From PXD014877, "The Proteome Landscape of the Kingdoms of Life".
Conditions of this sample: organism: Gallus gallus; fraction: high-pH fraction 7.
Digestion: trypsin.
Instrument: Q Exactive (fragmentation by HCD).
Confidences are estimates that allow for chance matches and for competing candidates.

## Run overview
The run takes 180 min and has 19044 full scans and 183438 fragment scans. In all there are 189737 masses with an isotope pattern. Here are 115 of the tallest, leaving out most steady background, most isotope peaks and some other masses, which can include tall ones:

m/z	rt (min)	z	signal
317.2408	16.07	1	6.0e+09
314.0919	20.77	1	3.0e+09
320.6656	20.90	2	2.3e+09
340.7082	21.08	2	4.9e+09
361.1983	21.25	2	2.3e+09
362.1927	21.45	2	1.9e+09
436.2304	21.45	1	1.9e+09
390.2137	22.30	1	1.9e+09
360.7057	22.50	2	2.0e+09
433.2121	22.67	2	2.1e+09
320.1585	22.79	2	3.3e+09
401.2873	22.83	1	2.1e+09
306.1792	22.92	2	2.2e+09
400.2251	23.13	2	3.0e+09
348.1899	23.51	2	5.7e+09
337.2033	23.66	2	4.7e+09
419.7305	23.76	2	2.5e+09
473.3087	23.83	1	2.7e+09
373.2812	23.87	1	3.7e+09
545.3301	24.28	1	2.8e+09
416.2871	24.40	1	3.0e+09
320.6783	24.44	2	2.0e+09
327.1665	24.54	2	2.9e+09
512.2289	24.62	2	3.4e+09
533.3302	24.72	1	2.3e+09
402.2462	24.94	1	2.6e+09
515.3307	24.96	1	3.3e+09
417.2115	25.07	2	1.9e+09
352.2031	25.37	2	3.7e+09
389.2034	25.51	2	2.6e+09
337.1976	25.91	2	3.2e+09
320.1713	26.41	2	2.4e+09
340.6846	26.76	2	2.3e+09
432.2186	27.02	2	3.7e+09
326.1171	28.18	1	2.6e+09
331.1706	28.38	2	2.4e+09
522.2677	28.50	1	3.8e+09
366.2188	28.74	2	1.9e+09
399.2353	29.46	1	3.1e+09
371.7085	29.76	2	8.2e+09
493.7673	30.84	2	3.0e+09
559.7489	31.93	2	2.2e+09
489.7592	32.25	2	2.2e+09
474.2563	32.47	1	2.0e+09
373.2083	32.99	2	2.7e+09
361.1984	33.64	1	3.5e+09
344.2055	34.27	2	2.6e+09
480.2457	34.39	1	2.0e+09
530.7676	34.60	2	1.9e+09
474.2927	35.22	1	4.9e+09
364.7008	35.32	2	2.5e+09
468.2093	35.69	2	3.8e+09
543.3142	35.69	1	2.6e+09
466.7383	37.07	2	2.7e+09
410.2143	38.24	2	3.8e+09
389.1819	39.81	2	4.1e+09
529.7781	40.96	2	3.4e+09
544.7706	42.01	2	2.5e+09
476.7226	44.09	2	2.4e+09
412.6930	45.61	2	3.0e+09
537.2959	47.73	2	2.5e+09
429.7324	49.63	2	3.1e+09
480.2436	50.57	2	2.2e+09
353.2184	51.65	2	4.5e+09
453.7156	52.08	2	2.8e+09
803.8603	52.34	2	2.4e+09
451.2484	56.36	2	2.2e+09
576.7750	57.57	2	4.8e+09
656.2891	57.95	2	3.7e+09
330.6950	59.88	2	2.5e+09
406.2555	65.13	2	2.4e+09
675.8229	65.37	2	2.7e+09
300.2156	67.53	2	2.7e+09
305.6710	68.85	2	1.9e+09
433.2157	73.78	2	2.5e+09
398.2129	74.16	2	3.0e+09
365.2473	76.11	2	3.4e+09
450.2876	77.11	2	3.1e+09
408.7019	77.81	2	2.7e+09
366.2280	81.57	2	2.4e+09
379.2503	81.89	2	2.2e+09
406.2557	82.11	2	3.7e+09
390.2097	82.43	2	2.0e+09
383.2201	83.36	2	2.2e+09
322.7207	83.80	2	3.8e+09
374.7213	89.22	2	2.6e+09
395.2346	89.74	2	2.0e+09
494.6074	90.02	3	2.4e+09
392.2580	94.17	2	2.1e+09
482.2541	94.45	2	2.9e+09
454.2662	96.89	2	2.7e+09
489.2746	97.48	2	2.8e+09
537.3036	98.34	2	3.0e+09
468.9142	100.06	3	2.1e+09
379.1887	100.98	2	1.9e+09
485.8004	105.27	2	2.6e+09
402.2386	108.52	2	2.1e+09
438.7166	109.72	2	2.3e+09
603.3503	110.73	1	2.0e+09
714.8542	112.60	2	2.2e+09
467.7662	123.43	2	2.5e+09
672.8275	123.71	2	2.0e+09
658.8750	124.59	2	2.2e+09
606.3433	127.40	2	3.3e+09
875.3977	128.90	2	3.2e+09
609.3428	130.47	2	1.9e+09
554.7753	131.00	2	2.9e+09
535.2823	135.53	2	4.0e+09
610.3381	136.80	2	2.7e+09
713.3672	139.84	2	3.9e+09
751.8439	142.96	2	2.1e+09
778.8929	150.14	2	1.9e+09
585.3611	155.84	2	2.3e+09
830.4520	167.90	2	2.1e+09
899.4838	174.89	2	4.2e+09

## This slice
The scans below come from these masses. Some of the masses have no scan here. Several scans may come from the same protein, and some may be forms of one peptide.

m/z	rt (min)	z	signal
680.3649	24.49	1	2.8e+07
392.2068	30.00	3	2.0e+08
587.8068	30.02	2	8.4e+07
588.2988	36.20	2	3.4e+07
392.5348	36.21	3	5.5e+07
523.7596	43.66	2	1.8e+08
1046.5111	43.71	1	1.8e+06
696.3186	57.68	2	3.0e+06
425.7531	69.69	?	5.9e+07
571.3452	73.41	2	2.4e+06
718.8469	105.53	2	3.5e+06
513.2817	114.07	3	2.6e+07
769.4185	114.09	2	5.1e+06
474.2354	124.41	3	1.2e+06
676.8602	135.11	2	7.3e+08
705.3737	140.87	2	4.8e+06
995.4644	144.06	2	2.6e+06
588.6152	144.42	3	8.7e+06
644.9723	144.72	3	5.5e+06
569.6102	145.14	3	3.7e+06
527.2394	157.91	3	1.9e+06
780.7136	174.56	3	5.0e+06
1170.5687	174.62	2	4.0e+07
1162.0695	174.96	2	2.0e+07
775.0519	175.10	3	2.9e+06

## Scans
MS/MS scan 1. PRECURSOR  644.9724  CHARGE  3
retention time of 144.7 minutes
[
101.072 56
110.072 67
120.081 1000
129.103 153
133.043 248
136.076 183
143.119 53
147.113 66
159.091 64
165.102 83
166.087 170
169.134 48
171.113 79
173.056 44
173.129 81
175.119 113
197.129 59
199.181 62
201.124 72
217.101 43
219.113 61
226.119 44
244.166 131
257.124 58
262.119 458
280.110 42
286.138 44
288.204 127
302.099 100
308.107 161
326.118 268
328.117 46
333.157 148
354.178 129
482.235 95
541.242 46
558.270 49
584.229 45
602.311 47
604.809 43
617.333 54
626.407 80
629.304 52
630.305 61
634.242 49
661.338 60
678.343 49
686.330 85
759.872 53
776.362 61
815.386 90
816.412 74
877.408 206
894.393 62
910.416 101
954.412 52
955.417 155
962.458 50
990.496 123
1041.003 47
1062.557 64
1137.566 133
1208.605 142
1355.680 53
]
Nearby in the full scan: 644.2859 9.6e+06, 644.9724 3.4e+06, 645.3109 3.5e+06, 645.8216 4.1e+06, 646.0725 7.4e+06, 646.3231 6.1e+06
Peak assignments: 147.11 y1, 244.17 y2, 661.34 y5, 776.36 y6, 877.41 y7, 990.50 y8, 1137.57 y9, 1208.61 y10, 604.81 y10++, 1355.68 y11, 678.34 y11++, 759.87 y12++, 910.42 y15++, 171.11 b2, 286.14 b3, 129.10 y1-H2O, 815.39 y13-H2O++, 143.12 a2, 302.10 int(GDE), 120.08 immonium F, 133.04 immonium C(cam), 136.08 immonium Y
Candidates, best first:
#1 IGDEYFAFITDC[Carbamidomethyl]KEPK, probability 0.99

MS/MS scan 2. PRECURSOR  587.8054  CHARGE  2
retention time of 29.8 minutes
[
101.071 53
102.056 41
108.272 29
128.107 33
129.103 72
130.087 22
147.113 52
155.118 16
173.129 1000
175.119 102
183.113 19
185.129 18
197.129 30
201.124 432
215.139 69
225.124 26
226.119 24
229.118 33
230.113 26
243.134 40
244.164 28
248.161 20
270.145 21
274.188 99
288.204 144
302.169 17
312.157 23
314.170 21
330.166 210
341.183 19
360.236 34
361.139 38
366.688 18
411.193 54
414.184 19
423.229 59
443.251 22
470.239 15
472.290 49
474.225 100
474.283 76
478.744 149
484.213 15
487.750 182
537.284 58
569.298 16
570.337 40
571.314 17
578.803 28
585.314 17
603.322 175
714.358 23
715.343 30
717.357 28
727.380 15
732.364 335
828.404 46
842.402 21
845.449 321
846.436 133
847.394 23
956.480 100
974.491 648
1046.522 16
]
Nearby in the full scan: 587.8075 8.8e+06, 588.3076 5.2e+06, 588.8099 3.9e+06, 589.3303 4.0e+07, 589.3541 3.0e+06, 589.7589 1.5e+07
Peak assignments: 147.11 y1, 360.24 y3, 474.28 y4, 603.32 y5, 732.36 y6, 366.69 y6++, 845.45 y7, 423.23 y7++, 974.49 y8, 487.75 y8++, 537.28 y9++, 201.12 b2, 330.17 b3, 443.25 b4, 129.10 y1-H2O, 130.09 y1-NH3, 585.31 y5-H2O, 714.36 y6-H2O, 715.34 y6-NH3, 956.48 y8-H2O, 478.74 y8-H2O++, 183.11 b2-H2O, 312.16 b3-H2O, 173.13 a2, 578.80 precursor-H2O++, 215.14 int(EL-CO), 225.12 int(EL-H2O), 229.12 int(VE), 243.13 int(EL), 102.06 immonium E
Candidates, best first:
#1 TVELEENGRK, probability 0.99

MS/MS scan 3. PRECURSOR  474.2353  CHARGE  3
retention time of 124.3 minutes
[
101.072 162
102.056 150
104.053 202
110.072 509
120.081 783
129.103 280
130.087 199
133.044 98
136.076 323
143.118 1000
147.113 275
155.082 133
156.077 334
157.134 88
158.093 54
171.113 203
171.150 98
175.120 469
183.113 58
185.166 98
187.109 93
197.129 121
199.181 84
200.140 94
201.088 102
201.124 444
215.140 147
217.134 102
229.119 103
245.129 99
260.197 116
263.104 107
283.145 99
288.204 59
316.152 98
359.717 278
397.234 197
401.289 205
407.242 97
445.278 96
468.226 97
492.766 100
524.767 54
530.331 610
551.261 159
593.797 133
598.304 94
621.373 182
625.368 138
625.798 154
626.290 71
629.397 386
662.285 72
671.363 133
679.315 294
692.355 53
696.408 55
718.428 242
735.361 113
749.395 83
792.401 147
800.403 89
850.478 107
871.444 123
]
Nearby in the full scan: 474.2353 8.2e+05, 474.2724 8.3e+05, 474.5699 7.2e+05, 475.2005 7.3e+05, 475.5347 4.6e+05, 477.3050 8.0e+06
Peak assignments: 175.12 y1, 598.30 y4, 735.36 y5, 468.23 y7++, 524.77 y8++, 625.80 y10++, 171.11 b2, 158.09 y1-NH3, 671.36 y5-CH4SO, 800.40 y6-CH4SO, 871.44 y7-CH4SO, 492.77 y8-CH4SO++, 593.80 y10-CH4SO++, 143.12 a2, 316.15 int(ISD), 104.05 immonium M, 110.07 immonium H, 136.08 immonium Y
Candidates, best first:
#1 GISDLAQ[Deamidated]HYLM[Oxidation]R, probability 0.70
#2 other, probability 0.30

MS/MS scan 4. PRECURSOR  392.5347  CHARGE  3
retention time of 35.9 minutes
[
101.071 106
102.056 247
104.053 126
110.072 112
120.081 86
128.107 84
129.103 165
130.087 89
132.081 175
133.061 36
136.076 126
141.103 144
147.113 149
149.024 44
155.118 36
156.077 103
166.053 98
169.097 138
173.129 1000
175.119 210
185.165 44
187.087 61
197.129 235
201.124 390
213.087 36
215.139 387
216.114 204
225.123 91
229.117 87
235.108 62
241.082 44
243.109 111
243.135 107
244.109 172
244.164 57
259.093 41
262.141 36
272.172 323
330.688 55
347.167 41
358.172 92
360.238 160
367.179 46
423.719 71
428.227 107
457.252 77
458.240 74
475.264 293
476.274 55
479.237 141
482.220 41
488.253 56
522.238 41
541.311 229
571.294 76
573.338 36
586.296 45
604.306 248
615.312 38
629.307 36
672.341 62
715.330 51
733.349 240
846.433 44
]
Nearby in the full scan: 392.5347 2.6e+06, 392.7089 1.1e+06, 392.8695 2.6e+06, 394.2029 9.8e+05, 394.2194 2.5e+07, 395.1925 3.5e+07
Against scan 2, the neutral mass is about 0.99 Da heavier. The peaks in common include that scan's b2, y1 and y3. Shifted by that mass, divided by the ion's charge: scan 2's y4 to 475.26, y5 to 604.31, y6 to 733.35, y6++ to 367.18, y7 to 846.43.
Peak assignments: 147.11 y1, 360.24 y3, 475.26 y4, 604.31 y5, 733.35 y6, 367.18 y6++, 846.43 y7, 423.72 y7++, 201.12 b2, 129.10 y1-H2O, 130.09 y1-NH3, 457.25 y4-H2O, 458.24 y4-NH3, 586.30 y5-H2O, 358.17 y6-H2O++, 479.24 y8-H2O++, 173.13 a2, 102.06 immonium E
Candidates, best first:
#1 TVELEEN[Deamidated]GRK, probability 0.99

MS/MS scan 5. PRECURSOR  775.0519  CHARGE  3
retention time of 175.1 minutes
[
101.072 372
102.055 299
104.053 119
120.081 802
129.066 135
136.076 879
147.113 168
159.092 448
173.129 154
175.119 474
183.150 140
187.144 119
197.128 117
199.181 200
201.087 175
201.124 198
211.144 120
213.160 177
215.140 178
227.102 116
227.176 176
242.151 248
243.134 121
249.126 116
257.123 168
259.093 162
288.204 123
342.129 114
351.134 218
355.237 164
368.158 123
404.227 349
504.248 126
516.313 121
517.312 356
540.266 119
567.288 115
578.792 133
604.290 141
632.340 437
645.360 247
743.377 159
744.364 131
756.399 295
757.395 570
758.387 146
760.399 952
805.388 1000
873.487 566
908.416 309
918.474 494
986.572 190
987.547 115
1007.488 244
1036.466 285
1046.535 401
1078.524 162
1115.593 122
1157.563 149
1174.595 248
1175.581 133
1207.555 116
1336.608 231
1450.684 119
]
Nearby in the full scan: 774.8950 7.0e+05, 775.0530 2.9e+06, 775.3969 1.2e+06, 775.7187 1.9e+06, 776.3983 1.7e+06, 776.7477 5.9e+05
Peak assignments: 175.12 y1, 288.20 y2, 516.31 y4, 645.36 y5, 805.39 y6, 918.47 y7, 1046.54 y8, 1174.60 y9, 227.18 b2, 355.24 b3, 744.36 b6, 1036.47 b8, 1157.56 y9-NH3, 578.79 y9-H2O++, 199.18 a2, 101.07 immonium Q, 102.06 immonium E, 104.05 immonium M, 136.08 immonium Y
Candidates, best first:
#1 ILQMEEEYIQQIC[Carbamidomethyl]EDLLR, probability 0.99

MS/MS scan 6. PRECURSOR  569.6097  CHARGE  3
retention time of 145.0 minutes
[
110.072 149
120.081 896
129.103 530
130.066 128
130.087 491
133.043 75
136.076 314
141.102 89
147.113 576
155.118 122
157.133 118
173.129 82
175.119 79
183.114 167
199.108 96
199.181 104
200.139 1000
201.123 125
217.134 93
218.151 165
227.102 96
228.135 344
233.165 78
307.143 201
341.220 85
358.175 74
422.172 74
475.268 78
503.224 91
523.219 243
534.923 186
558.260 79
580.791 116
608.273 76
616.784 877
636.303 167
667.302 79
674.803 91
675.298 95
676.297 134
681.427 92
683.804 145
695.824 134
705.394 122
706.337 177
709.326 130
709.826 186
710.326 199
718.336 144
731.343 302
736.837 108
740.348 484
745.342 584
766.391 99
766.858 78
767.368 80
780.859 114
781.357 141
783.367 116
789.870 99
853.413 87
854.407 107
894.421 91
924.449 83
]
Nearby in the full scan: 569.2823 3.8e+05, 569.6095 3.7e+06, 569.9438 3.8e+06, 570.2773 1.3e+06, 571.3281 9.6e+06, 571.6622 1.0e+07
Peak assignments: 147.11 y1, 307.14 y2, 422.17 y3, 523.22 y4, 636.30 y5, 783.37 y6, 854.41 y7, 789.87 y13++, 706.34 b6, 853.41 b7, 924.45 b8, 780.86 b13++, 129.10 y1-H2O, 130.09 y1-NH3, 781.36 y13-NH3++, 141.10 b3-H2O++, 199.11 b4-NH3++, 120.08 immonium F, 133.04 immonium C(cam), 136.08 immonium Y
Candidates, best first:
#1 KIGDEYFAFITDC[Carbamidomethyl]K, probability 0.99

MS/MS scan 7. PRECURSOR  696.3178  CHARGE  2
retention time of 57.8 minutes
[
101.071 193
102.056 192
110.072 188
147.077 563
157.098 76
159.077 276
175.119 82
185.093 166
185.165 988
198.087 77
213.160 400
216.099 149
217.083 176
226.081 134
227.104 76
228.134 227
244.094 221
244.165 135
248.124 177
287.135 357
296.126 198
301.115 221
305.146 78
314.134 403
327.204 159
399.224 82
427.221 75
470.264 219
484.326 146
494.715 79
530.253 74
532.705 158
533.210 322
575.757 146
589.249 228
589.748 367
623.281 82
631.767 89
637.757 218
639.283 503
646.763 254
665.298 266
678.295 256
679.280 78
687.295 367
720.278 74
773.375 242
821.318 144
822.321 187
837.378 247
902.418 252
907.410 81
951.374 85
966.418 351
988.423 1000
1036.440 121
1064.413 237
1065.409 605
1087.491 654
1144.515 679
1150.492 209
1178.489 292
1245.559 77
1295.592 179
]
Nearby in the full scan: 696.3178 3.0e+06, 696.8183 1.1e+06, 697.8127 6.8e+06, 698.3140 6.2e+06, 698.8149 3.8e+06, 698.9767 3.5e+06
Peak assignments: 147.08 y2, 248.12 y3, 305.15 y4, 217.08 b2, 988.42 b8, 494.72 b8++, 1087.49 b9, 1144.52 b10, 1245.56 b11, 623.28 b11++, 287.14 y4-H2O, 198.09 int(GTG-H2O), 216.10 int(GTG), 102.06 immonium E
Candidates, best first:
#1 TDELREEDVGTGA, probability 0.80
#2 other, probability 0.20

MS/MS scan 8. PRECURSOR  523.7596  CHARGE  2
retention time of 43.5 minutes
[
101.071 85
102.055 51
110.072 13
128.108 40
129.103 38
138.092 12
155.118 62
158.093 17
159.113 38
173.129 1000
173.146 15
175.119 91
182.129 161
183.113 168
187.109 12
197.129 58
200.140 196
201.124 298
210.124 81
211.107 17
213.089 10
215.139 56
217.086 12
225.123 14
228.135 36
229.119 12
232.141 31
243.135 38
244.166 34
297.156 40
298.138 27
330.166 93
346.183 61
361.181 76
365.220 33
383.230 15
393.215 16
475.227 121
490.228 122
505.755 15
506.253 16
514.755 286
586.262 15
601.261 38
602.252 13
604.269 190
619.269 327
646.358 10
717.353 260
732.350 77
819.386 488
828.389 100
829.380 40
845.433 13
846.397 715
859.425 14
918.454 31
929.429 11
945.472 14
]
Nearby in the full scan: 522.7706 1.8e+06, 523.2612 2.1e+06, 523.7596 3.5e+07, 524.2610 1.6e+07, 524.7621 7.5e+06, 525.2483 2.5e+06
Against scan 2, this peptide measures about 128.09 Da lighter. The peaks in common include that scan's b2 and b3. Moved by the same mass: that scan's y3 to 232.14 (y2 here), y4 to 346.18 (y3 here), y5 to 475.23 (y4 here), y6 to 604.27 (y5 here), y7 to 717.35 (y6 here).
Peak assignments: 175.12 y1, 232.14 y2, 346.18 y3, 475.23 y4, 604.27 y5, 717.35 y6, 846.40 y7, 945.47 y8, 201.12 b2, 330.17 b3, 158.09 y1-NH3, 586.26 y5-H2O, 828.39 y7-H2O, 183.11 b2-H2O, 173.13 a2, 514.76 precursor-H2O++, 211.11 int(VE-H2O), 215.14 int(EL-CO), 225.12 int(EL-H2O), 229.12 int(VE), 243.14 int(EL), 102.06 immonium E
Candidates, best first:
#1 TVELEENGR, probability 0.99

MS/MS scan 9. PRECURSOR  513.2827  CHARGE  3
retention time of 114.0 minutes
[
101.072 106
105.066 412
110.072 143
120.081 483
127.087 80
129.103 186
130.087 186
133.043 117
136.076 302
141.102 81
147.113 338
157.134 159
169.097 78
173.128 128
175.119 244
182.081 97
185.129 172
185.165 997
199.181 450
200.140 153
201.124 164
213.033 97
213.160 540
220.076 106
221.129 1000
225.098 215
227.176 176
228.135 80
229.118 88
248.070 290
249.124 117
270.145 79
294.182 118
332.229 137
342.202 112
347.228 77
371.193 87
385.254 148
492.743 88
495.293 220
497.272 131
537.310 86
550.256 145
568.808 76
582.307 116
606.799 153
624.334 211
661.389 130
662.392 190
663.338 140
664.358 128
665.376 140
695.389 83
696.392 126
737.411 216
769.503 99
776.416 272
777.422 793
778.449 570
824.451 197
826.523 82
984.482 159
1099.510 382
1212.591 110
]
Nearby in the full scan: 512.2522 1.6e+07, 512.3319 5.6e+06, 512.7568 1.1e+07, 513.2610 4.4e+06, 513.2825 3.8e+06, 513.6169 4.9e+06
Peak assignments: 147.11 y1, 332.23 y2, 495.29 y3, 624.33 y4, 737.41 y5, 824.45 y6, 984.48 y7, 492.74 y7++, 1099.51 y8, 550.26 y8++, 1212.59 y9, 606.80 y9++, 663.34 y10++, 213.16 b2, 129.10 y1-H2O, 130.09 y1-NH3, 185.17 a2, 342.20 int(LLD), 133.04 immonium C(cam), 136.08 immonium Y
Candidates, best first:
#1 IVLLDC[Carbamidomethyl]SLEYK[Carbamidomethyl]K, probability 0.90

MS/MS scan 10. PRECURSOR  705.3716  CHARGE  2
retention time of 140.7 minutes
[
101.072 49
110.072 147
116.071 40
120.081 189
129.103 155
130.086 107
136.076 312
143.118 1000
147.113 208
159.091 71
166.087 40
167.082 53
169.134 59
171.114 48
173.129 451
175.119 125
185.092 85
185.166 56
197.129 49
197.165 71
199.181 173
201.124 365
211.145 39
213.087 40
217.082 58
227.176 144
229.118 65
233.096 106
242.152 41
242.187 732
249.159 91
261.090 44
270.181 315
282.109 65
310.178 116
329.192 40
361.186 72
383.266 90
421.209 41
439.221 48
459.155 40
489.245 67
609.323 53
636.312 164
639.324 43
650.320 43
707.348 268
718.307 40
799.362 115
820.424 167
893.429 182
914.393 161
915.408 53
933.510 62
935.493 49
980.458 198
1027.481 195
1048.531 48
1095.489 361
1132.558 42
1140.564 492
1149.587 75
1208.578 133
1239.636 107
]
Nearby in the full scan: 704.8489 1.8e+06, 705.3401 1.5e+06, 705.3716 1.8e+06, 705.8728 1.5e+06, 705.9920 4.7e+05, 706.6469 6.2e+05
Peak assignments: 147.11 y1, 310.18 y2, 439.22 y3, 799.36 y6, 914.39 y7, 1027.48 y8, 1140.56 y9, 1239.64 y10, 171.11 b1, 270.18 b2, 383.27 b3, 129.10 y1-H2O, 130.09 y1-NH3, 421.21 y3-H2O, 143.12 a1, 242.19 a2, 173.13 int(SL-CO), 199.18 int(LL-CO), 201.12 int(SL), 227.18 int(LL), 229.12 int(LD), 136.08 immonium Y
Candidates, best first:
#1 [Carbamidomethyl]-IVLLDC[Carbamidomethyl]SLEYK, probability 0.80
#2 other, probability 0.20

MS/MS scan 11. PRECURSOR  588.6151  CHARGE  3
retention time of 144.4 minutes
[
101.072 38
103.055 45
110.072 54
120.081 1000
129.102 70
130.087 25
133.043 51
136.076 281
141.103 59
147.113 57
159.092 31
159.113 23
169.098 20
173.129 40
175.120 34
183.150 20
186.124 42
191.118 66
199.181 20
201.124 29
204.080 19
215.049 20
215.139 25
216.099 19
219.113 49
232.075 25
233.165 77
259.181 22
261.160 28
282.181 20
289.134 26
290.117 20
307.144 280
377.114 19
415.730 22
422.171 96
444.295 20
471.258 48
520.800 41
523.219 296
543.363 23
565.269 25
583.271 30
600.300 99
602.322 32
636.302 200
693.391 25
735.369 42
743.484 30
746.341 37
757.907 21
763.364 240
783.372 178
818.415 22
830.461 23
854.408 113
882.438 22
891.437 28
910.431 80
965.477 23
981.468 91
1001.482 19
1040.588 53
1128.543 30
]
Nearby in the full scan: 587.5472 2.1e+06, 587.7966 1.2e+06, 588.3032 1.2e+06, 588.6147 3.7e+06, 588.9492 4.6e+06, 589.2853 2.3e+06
Against scan 6, the neutral mass is about 57.02 Da heavier. Shared peaks include that scan's y1, y2, y3, y4, y5, y6 and y7. Shifted by that mass: scan 6's b6 to 763.36, b7 to 910.43, b8 to 981.47.
Peak assignments: 147.11 y1, 307.14 y2, 422.17 y3, 523.22 y4, 636.30 y5, 783.37 y6, 854.41 y7, 1001.48 y8, 471.26 b4, 600.30 b5, 763.36 b6, 910.43 b7, 981.47 b8, 1128.54 b9, 129.10 y1-H2O, 130.09 y1-NH3, 289.13 y2-H2O, 290.12 y2-NH3, 282.18 b2-NH3, 141.10 b2-H2O++, 583.27 b5-NH3, 746.34 b6-NH3, 735.37 a6, 882.44 a7, 191.12 int(FA-CO), 215.14 int(IT), 219.11 int(FA), 233.17 int(FI-CO), 261.16 int(FI), 377.11 int(TDC[Carbamidomethyl]), 120.08 immonium F, 133.04 immonium C(cam), 136.08 immonium Y
Candidates, best first:
#1 K[Carbamidomethyl]IGDEYFAFITDC[Carbamidomethyl]K, probability 0.60
#2 [Carbamidomethyl]-KIGDEYFAFITDC[Carbamidomethyl]K, probability 0.25
The fragments leave the site open.

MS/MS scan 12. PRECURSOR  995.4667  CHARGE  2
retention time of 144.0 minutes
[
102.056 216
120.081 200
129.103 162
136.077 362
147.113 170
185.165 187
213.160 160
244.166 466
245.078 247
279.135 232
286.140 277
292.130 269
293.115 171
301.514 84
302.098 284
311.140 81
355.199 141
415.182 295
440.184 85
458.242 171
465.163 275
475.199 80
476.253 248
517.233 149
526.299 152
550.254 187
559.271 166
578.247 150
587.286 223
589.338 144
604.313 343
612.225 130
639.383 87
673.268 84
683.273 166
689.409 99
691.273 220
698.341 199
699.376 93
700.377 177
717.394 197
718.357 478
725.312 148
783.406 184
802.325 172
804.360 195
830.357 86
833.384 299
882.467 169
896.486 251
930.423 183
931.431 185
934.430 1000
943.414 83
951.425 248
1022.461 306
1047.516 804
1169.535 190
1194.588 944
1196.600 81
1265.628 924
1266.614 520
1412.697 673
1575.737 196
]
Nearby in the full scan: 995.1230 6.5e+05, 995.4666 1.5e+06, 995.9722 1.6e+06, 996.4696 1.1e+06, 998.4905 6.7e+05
Against scan 1, this peptide measures about 57.02 Da heavier. Shared peaks include that scan's b3, y1 and y2. Shifted by that mass: that scan's y5 to 718.36, y6 to 833.38, y7 to 934.43, y8 to 1047.52, y9 to 1194.59.
Peak assignments: 147.11 y1, 244.17 y2, 718.36 y5, 833.38 y6, 934.43 y7, 1047.52 y8, 1194.59 y9, 1265.63 y10, 1412.70 y11, 1575.74 y12, 286.14 b3, 415.18 b4, 578.25 b5, 725.31 b6, 943.41 b8, 129.10 y1-H2O, 355.20 y3-H2O, 698.34 y11-NH3++, 930.42 y15-NH3++, 550.25 a5, 245.08 int(DE), 293.12 int(EY), 302.10 int(GDE), 311.14 int(YF), 440.18 int(EYF), 465.16 int(GDEY), 475.20 int(C[Carbamidomethyl]K[Carbamidomethyl]E), 102.06 immonium E, 120.08 immonium F, 136.08 immonium Y
Candidates, best first:
#1 IGDEYFAFITDC[Carbamidomethyl]K[Carbamidomethyl]EPK, probability 0.75
#2 other, probability 0.25

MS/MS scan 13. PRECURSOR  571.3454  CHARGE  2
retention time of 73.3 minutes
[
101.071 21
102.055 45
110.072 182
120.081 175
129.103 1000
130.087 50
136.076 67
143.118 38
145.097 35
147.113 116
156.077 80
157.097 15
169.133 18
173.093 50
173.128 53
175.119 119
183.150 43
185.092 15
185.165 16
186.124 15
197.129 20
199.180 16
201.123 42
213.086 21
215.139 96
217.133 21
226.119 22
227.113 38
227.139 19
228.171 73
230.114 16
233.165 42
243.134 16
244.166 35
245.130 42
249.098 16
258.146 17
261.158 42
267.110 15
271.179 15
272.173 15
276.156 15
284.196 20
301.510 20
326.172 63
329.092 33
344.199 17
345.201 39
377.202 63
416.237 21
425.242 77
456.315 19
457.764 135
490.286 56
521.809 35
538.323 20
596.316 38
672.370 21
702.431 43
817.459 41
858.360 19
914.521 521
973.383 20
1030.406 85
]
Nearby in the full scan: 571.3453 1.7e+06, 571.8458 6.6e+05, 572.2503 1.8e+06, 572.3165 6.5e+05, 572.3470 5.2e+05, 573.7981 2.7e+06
Peak assignments: 147.11 y1, 276.16 y2, 377.20 y3, 490.29 y4, 702.43 y6, 817.46 y7, 914.52 y8, 457.76 y8++, 521.81 y9++, 228.17 b2, 129.10 y1-H2O, 130.09 y1-NH3, 258.15 y2-H2O, 326.17 int(PDL), 425.24 int(PDLV), 538.32 int(PDLVI), 102.06 immonium E
Candidates, best first:
#1 VKPDLVITEK, probability 0.99

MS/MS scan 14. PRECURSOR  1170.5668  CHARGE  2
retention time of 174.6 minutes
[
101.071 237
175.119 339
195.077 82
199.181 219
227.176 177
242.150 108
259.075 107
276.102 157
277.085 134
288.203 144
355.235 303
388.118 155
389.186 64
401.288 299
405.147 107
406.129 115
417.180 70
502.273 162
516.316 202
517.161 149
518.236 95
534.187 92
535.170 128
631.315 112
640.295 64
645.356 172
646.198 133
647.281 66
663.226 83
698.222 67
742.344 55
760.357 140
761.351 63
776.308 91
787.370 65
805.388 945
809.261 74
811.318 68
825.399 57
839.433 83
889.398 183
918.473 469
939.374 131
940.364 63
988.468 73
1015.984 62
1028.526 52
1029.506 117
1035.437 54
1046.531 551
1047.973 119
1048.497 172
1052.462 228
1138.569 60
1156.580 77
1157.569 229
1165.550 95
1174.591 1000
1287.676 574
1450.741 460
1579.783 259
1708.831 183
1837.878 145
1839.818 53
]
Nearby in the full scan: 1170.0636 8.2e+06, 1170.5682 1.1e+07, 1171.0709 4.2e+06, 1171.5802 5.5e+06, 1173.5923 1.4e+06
Peak assignments: 175.12 y1, 288.20 y2, 401.29 y3, 516.32 y4, 645.36 y5, 805.39 y6, 918.47 y7, 1046.53 y8, 1174.59 y9, 1287.68 y10, 1450.74 y11, 1579.78 y12, 1708.83 y13, 1837.88 y14, 227.18 b2, 355.24 b3, 502.27 b4, 631.32 b5, 760.36 b6, 889.40 b7, 1052.46 b8, 1165.55 b9, 1028.53 y8-H2O, 1029.51 y8-NH3, 1156.58 y9-H2O, 1157.57 y9-NH3, 1047.97 y16-H2O++, 742.34 b6-H2O, 825.40 b7-CH4SO, 988.47 b8-CH4SO, 1035.44 b8-NH3, 199.18 a2, 242.15 int(LQ), 259.08 int(M[Oxidation]E-H2O), 276.10 int(QM[Oxidation]), 277.09 int(M[Oxidation]E), 388.12 int(M[Oxidation]EE-H2O), 389.19 int(LQM[Oxidation]), 405.15 int(QM[Oxidation]E), 406.13 int(M[Oxidation]EE), 534.19 int(QM[Oxidation]EE), 535.17 int(M[Oxidation]EEE), 101.07 immonium Q
Candidates, best first:
#1 ILQM[Oxidation]EEEYIQQIC[Carbamidomethyl]EDLLR picked at isotope +1, probability 0.99

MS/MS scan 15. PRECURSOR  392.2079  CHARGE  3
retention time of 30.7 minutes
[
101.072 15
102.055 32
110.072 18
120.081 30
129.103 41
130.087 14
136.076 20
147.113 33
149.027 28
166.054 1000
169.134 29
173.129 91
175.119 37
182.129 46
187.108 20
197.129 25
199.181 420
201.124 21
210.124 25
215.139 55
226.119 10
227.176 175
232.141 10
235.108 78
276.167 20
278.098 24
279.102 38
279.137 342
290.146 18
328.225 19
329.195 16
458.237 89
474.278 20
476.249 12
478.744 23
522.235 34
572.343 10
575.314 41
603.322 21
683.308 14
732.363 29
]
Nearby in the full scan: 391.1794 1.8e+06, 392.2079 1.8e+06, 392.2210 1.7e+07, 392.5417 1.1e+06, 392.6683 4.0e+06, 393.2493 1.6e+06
Same neutral mass as scan 2, in a different charge state. Recurring here: scan 2's b2, y1, y4, y5 and y6.
Peak assignments: 147.11 y1, 474.28 y4, 603.32 y5, 732.36 y6, 201.12 b2, 129.10 y1-H2O, 130.09 y1-NH3, 478.74 y8-H2O++, 173.13 a2, 102.06 immonium E
Candidates, best first:
#1 TVELEENGRK, probability 0.90

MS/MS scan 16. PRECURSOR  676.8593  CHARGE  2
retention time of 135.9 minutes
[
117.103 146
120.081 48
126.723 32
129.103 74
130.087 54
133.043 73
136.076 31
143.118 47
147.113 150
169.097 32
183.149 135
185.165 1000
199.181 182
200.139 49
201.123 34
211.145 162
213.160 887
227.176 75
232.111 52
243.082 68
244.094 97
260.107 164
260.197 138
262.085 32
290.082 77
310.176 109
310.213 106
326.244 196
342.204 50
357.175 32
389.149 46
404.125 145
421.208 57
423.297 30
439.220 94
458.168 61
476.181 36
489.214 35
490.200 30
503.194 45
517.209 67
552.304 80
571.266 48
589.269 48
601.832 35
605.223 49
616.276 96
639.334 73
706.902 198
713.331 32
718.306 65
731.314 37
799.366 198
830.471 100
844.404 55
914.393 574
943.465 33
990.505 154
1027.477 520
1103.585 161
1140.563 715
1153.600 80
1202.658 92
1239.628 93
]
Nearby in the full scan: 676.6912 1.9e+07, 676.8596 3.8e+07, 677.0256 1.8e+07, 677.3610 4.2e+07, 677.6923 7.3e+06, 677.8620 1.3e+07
Against scan 9, the neutral mass is about 185.12 Da lighter. The peaks in common include that scan's b2 and y1. Moved by the same mass: scan 9's y3 to 310.18 (y2 here), y4 to 439.22 (y3 here), y6 to 639.33 (y5 here), y7 to 799.37 (y6 here), y8 to 914.39 (y7 here).
Peak assignments: 147.11 y1, 310.18 y2, 439.22 y3, 552.30 y4, 639.33 y5, 799.37 y6, 914.39 y7, 1027.48 y8, 1140.56 y9, 1239.63 y10, 213.16 b2, 326.24 b3, 129.10 y1-H2O, 130.09 y1-NH3, 421.21 y3-H2O, 185.17 a2, 199.18 int(LL-CO), 201.12 int(SL), 227.18 int(LL), 342.20 int(LLD), 389.15 int(LDC[Carbamidomethyl]), 476.18 int(LDC[Carbamidomethyl]S), 490.20 int(C[Carbamidomethyl]SLE), 133.04 immonium C(cam), 136.08 immonium Y
Candidates, best first:
#1 IVLLDC[Carbamidomethyl]SLEYK, probability 0.99

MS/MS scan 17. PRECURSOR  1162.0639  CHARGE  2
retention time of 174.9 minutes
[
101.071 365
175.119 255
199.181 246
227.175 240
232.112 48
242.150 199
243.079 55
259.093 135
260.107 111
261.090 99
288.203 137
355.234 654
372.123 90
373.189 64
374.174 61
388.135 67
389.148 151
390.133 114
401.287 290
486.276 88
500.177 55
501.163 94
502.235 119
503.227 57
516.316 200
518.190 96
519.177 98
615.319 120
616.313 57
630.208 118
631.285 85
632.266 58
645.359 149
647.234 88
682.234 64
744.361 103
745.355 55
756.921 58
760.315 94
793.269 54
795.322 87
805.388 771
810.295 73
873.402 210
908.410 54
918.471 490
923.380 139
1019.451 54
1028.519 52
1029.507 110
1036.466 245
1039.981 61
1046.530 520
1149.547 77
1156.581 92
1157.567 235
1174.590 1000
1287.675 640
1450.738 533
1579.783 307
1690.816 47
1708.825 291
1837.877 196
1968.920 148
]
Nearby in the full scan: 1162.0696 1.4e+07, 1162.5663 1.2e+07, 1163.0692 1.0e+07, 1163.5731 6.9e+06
The same neutral mass as scan 5, in a different charge state and at about the same time. Recurring here: scan 5's y1, y2, y4, y5, y6, y7, y8 and y9.
Peak assignments: 175.12 y1, 288.20 y2, 401.29 y3, 516.32 y4, 645.36 y5, 805.39 y6, 918.47 y7, 1046.53 y8, 1174.59 y9, 1287.68 y10, 1450.74 y11, 1579.78 y12, 1708.83 y13, 1837.88 y14, 1968.92 y15, 227.18 b2, 355.23 b3, 486.28 b4, 615.32 b5, 744.36 b6, 873.40 b7, 1036.47 b8, 1149.55 b9, 1028.52 y8-H2O, 1029.51 y8-NH3, 1156.58 y9-H2O, 1157.57 y9-NH3, 1690.82 y13-H2O, 1039.98 y16-H2O++, 199.18 a2, 232.11 int(QM-CO), 242.15 int(LQ), 243.08 int(ME-H2O), 259.09 int(EE), 260.11 int(QM), 261.09 int(ME), 372.12 int(MEE-H2O), 373.19 int(LQM), 388.14 int(EEE), 389.15 int(QME), 390.13 int(MEE), 502.24 int(LQME), 518.19 int(QMEE), 519.18 int(MEEE), 101.07 immonium Q
Candidates, best first:
#1 ILQMEEEYIQQIC[Carbamidomethyl]EDLLR, probability 0.99

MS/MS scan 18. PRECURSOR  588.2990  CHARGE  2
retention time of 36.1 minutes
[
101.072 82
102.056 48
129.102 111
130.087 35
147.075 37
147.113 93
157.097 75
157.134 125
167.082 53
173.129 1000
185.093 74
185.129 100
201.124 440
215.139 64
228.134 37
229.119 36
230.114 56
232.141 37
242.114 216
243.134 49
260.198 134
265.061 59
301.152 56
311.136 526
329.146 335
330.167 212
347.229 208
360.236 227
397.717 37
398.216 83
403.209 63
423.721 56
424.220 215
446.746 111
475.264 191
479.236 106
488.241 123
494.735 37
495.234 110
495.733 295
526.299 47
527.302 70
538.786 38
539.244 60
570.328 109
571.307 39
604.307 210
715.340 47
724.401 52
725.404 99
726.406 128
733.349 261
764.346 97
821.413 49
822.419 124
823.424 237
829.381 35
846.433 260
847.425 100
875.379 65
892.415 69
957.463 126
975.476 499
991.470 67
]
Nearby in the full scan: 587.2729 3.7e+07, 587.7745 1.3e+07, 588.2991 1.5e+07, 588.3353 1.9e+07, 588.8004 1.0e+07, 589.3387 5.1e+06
The same neutral mass as scan 4, at another charge and at about the same time. Shared peaks include that scan's b2, y1, y3, y4, y5, y6, y7 and y7++.
Peak assignments: 147.11 y1, 360.24 y3, 475.26 y4, 604.31 y5, 733.35 y6, 846.43 y7, 423.72 y7++, 975.48 y8, 488.24 y8++, 201.12 b2, 330.17 b3, 129.10 y1-H2O, 130.09 y1-NH3, 715.34 y6-H2O, 957.46 y8-H2O, 479.24 y8-H2O++, 173.13 a2, 215.14 int(EL-CO), 229.12 int(VE), 243.13 int(EL), 102.06 immonium E
Candidates, best first:
#1 TVELEEN[Deamidated]GRK, probability 0.99

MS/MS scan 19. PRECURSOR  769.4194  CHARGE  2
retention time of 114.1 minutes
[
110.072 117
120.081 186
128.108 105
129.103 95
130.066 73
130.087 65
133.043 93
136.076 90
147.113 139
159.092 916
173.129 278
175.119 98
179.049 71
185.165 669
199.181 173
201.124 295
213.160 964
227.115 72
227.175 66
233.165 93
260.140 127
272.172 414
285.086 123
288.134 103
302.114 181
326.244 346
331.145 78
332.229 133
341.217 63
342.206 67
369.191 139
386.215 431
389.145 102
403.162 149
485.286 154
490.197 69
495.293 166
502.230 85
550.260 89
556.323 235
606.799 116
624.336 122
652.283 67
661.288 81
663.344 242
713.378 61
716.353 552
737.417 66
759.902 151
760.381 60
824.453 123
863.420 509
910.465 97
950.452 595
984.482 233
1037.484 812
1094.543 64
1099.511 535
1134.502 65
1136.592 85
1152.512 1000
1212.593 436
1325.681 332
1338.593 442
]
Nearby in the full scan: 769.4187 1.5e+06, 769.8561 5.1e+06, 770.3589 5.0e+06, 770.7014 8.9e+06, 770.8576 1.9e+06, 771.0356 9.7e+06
The same neutral mass as scan 9, at another charge and at about the same time. Recurring here: scan 9's y5, y6, y7, y8, y8++, y9, y9++ and y10++.
Peak assignments: 147.11 y1, 332.23 y2, 495.29 y3, 624.34 y4, 737.42 y5, 824.45 y6, 984.48 y7, 1099.51 y8, 550.26 y8++, 1212.59 y9, 606.80 y9++, 1325.68 y10, 663.34 y10++, 213.16 b2, 326.24 b3, 129.10 y1-H2O, 130.09 y1-NH3, 185.17 a2, 490.20 int(C[Carbamidomethyl]SLE), 502.23 int(LLDC[Carbamidomethyl]), 133.04 immonium C(cam), 136.08 immonium Y
Candidates, best first:
#1 IVLLDC[Carbamidomethyl]SLEYK[Carbamidomethyl]K, probability 0.90

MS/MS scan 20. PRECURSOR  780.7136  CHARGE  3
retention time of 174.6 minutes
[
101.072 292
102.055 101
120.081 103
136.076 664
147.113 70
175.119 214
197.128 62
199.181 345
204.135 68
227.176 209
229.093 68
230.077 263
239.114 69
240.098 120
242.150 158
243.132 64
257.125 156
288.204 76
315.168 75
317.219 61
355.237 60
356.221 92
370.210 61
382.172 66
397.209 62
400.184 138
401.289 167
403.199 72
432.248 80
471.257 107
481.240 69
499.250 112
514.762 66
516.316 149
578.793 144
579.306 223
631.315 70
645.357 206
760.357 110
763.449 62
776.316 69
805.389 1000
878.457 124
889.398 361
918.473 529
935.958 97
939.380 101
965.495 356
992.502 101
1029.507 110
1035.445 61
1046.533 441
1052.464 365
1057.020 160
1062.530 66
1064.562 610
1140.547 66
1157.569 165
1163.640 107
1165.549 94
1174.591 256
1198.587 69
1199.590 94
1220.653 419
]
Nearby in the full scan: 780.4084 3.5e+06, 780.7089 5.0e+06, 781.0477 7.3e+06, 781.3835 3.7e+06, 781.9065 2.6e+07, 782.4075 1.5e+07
Peak assignments: 175.12 y1, 288.20 y2, 401.29 y3, 516.32 y4, 645.36 y5, 805.39 y6, 403.20 y6++, 918.47 y7, 1046.53 y8, 1174.59 y9, 227.18 b2, 355.24 b3, 631.32 b5, 760.36 b6, 889.40 b7, 1052.46 b8, 1165.55 b9, 1029.51 y8-NH3, 514.76 y8-H2O++, 1157.57 y9-NH3, 578.79 y9-H2O++, 1035.45 b8-NH3, 199.18 a2, 242.15 int(LQ), 257.13 int(QQ), 370.21 int(IQQ), 101.07 immonium Q, 102.06 immonium E, 136.08 immonium Y
Candidates, best first:
#1 ILQM[Oxidation]EEEYIQQIC[Carbamidomethyl]EDLLR picked at isotope +1, probability 0.99

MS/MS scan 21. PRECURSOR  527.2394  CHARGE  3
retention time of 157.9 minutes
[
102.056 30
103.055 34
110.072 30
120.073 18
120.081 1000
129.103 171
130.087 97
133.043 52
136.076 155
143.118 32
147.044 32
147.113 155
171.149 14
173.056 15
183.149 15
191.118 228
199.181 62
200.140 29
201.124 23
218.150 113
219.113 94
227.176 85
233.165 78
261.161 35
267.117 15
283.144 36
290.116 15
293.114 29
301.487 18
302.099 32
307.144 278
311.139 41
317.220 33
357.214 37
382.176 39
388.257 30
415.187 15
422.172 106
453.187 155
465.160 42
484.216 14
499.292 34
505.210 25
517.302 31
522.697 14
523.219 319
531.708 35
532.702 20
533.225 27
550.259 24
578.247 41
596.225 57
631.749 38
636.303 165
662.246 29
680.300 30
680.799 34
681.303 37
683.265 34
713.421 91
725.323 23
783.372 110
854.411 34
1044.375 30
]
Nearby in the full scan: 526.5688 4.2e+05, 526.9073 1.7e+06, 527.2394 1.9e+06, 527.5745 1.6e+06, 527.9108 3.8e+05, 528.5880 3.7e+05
Peak assignments: 147.11 y1, 307.14 y2, 422.17 y3, 523.22 y4, 636.30 y5, 783.37 y6, 854.41 y7, 415.19 b4, 578.25 b5, 129.10 y1-H2O, 130.09 y1-NH3, 290.12 y2-NH3, 505.21 y4-H2O, 143.12 a2, 173.06 int(GD), 191.12 int(FA-CO), 219.11 int(FA), 233.17 int(FI-CO), 261.16 int(FI), 283.14 int(YF-CO), 293.11 int(EY), 302.10 int(GDE), 311.14 int(YF), 382.18 int(YFA), 465.16 int(GDEY), 102.06 immonium E, 120.08 immonium F, 133.04 immonium C(cam), 136.08 immonium Y
Candidates, best first:
#1 IGDEYFAFITDC[Carbamidomethyl]K picked at isotope +1, probability 0.90

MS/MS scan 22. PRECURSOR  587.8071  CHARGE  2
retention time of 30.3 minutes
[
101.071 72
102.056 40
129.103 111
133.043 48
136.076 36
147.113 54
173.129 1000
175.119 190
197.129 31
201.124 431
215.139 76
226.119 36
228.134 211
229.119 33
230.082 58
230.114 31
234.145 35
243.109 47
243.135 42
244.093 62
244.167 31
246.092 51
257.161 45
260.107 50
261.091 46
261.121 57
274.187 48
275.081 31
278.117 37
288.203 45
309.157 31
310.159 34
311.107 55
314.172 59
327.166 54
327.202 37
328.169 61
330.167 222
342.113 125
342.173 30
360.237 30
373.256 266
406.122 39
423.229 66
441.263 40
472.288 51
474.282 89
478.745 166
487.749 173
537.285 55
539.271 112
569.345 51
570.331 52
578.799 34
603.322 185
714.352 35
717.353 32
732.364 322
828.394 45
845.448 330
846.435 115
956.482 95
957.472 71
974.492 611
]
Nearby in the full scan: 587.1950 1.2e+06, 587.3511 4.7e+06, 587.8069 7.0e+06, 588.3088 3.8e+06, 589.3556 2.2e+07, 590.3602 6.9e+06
Same neutral mass as scan 15, in a different charge state and at about the same time. Shared peaks include scan 15's b2, y1, y4, y5 and y6.
Peak assignments: 147.11 y1, 360.24 y3, 474.28 y4, 603.32 y5, 732.36 y6, 845.45 y7, 423.23 y7++, 974.49 y8, 487.75 y8++, 537.29 y9++, 201.12 b2, 330.17 b3, 129.10 y1-H2O, 714.35 y6-H2O, 956.48 y8-H2O, 957.47 y8-NH3, 478.75 y8-H2O++, 173.13 a2, 578.80 precursor-H2O++, 215.14 int(EL-CO), 229.12 int(VE), 243.14 int(EL), 244.09 int(EN), 102.06 immonium E
Candidates, best first:
#1 TVELEENGRK, probability 0.99

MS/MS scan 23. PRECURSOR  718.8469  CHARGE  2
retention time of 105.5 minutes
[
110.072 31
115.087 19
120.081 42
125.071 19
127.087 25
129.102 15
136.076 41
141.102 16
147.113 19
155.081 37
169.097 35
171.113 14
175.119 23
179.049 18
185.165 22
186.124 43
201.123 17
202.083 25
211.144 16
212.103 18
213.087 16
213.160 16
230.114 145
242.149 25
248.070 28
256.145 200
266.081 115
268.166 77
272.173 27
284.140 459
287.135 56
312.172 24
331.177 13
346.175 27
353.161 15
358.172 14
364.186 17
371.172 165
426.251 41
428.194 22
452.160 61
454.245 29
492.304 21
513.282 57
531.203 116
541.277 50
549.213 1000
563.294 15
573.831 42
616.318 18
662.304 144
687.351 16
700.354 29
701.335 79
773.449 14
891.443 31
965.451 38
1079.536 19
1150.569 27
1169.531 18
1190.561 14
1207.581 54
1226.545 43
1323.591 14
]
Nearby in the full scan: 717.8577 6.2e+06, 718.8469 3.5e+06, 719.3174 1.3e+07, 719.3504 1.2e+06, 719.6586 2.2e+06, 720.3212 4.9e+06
Peak assignments: 175.12 y1, 965.45 y8, 1169.53 y10, 1226.55 y11, 1323.59 y12, 662.30 y12++, 211.14 b2, 268.17 b3, 616.32 y5-H2O, 454.25 b5-H2O, 541.28 b6-H2O, 120.08 immonium F
Candidates, best first:
#1 IPGGFSEDSC[Carbamidomethyl]VLR, probability 0.90

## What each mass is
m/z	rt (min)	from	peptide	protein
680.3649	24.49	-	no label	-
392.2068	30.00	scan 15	TVELEENGRK	CCT3
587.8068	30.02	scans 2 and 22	TVELEENGRK	CCT3
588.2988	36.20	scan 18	TVELEEN[Deamidated]GRK	CCT3
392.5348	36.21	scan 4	TVELEEN[Deamidated]GRK	CCT3
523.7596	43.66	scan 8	TVELEENGR	CCT3
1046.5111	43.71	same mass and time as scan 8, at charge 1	TVELEENGR	CCT3
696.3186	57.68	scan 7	TDELREEDVGTGA (uncertain)	CCT3, if the peptide is right
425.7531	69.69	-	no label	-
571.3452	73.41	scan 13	VKPDLVITEK	CCT3
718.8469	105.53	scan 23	IPGGFSEDSC[Carbamidomethyl]VLR	CCT3
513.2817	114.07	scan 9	IVLLDC[Carbamidomethyl]SLEYK[Carbamidomethyl]K	CCT3
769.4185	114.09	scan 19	IVLLDC[Carbamidomethyl]SLEYK[Carbamidomethyl]K	CCT3
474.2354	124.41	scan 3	GISDLAQ[Deamidated]HYLM[Oxidation]R (uncertain)	CCT3, if the peptide is right
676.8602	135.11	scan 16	IVLLDC[Carbamidomethyl]SLEYK	CCT3
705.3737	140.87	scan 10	[Carbamidomethyl]-IVLLDC[Carbamidomethyl]SLEYK (uncertain)	CCT3, if the peptide is right
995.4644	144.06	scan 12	IGDEYFAFITDC[Carbamidomethyl]K[Carbamidomethyl]EPK (uncertain)	CCT3, if the peptide is right
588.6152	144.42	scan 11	K[Carbamidomethyl]IGDEYFAFITDC[Carbamidomethyl]K (site uncertain)	CCT3
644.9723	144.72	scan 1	IGDEYFAFITDC[Carbamidomethyl]KEPK	CCT3
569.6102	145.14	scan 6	KIGDEYFAFITDC[Carbamidomethyl]K	CCT3
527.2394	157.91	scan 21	IGDEYFAFITDC[Carbamidomethyl]K picked at isotope +1	CCT3
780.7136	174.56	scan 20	ILQM[Oxidation]EEEYIQQIC[Carbamidomethyl]EDLLR picked at isotope +1	CCT3
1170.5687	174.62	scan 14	ILQM[Oxidation]EEEYIQQIC[Carbamidomethyl]EDLLR picked at isotope +1	CCT3
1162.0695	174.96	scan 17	ILQMEEEYIQQIC[Carbamidomethyl]EDLLR	CCT3
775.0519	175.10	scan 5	ILQMEEEYIQQIC[Carbamidomethyl]EDLLR	CCT3

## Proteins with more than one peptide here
- Scans 1, 2, 4, 5, 6, 8, 9, 11, 13, 14, 15, 16, 17, 18, 19, 20, 21, 22 and 23: 10 peptides of T-complex protein 1 subunit gamma (CCT3, A0A8V1ACX6). These scans cover residues 182-191, 204-216, 238-249, 267-294 and 354-370 of its 576 residues. Scans 3, 7, 10 and 12 may belong here too.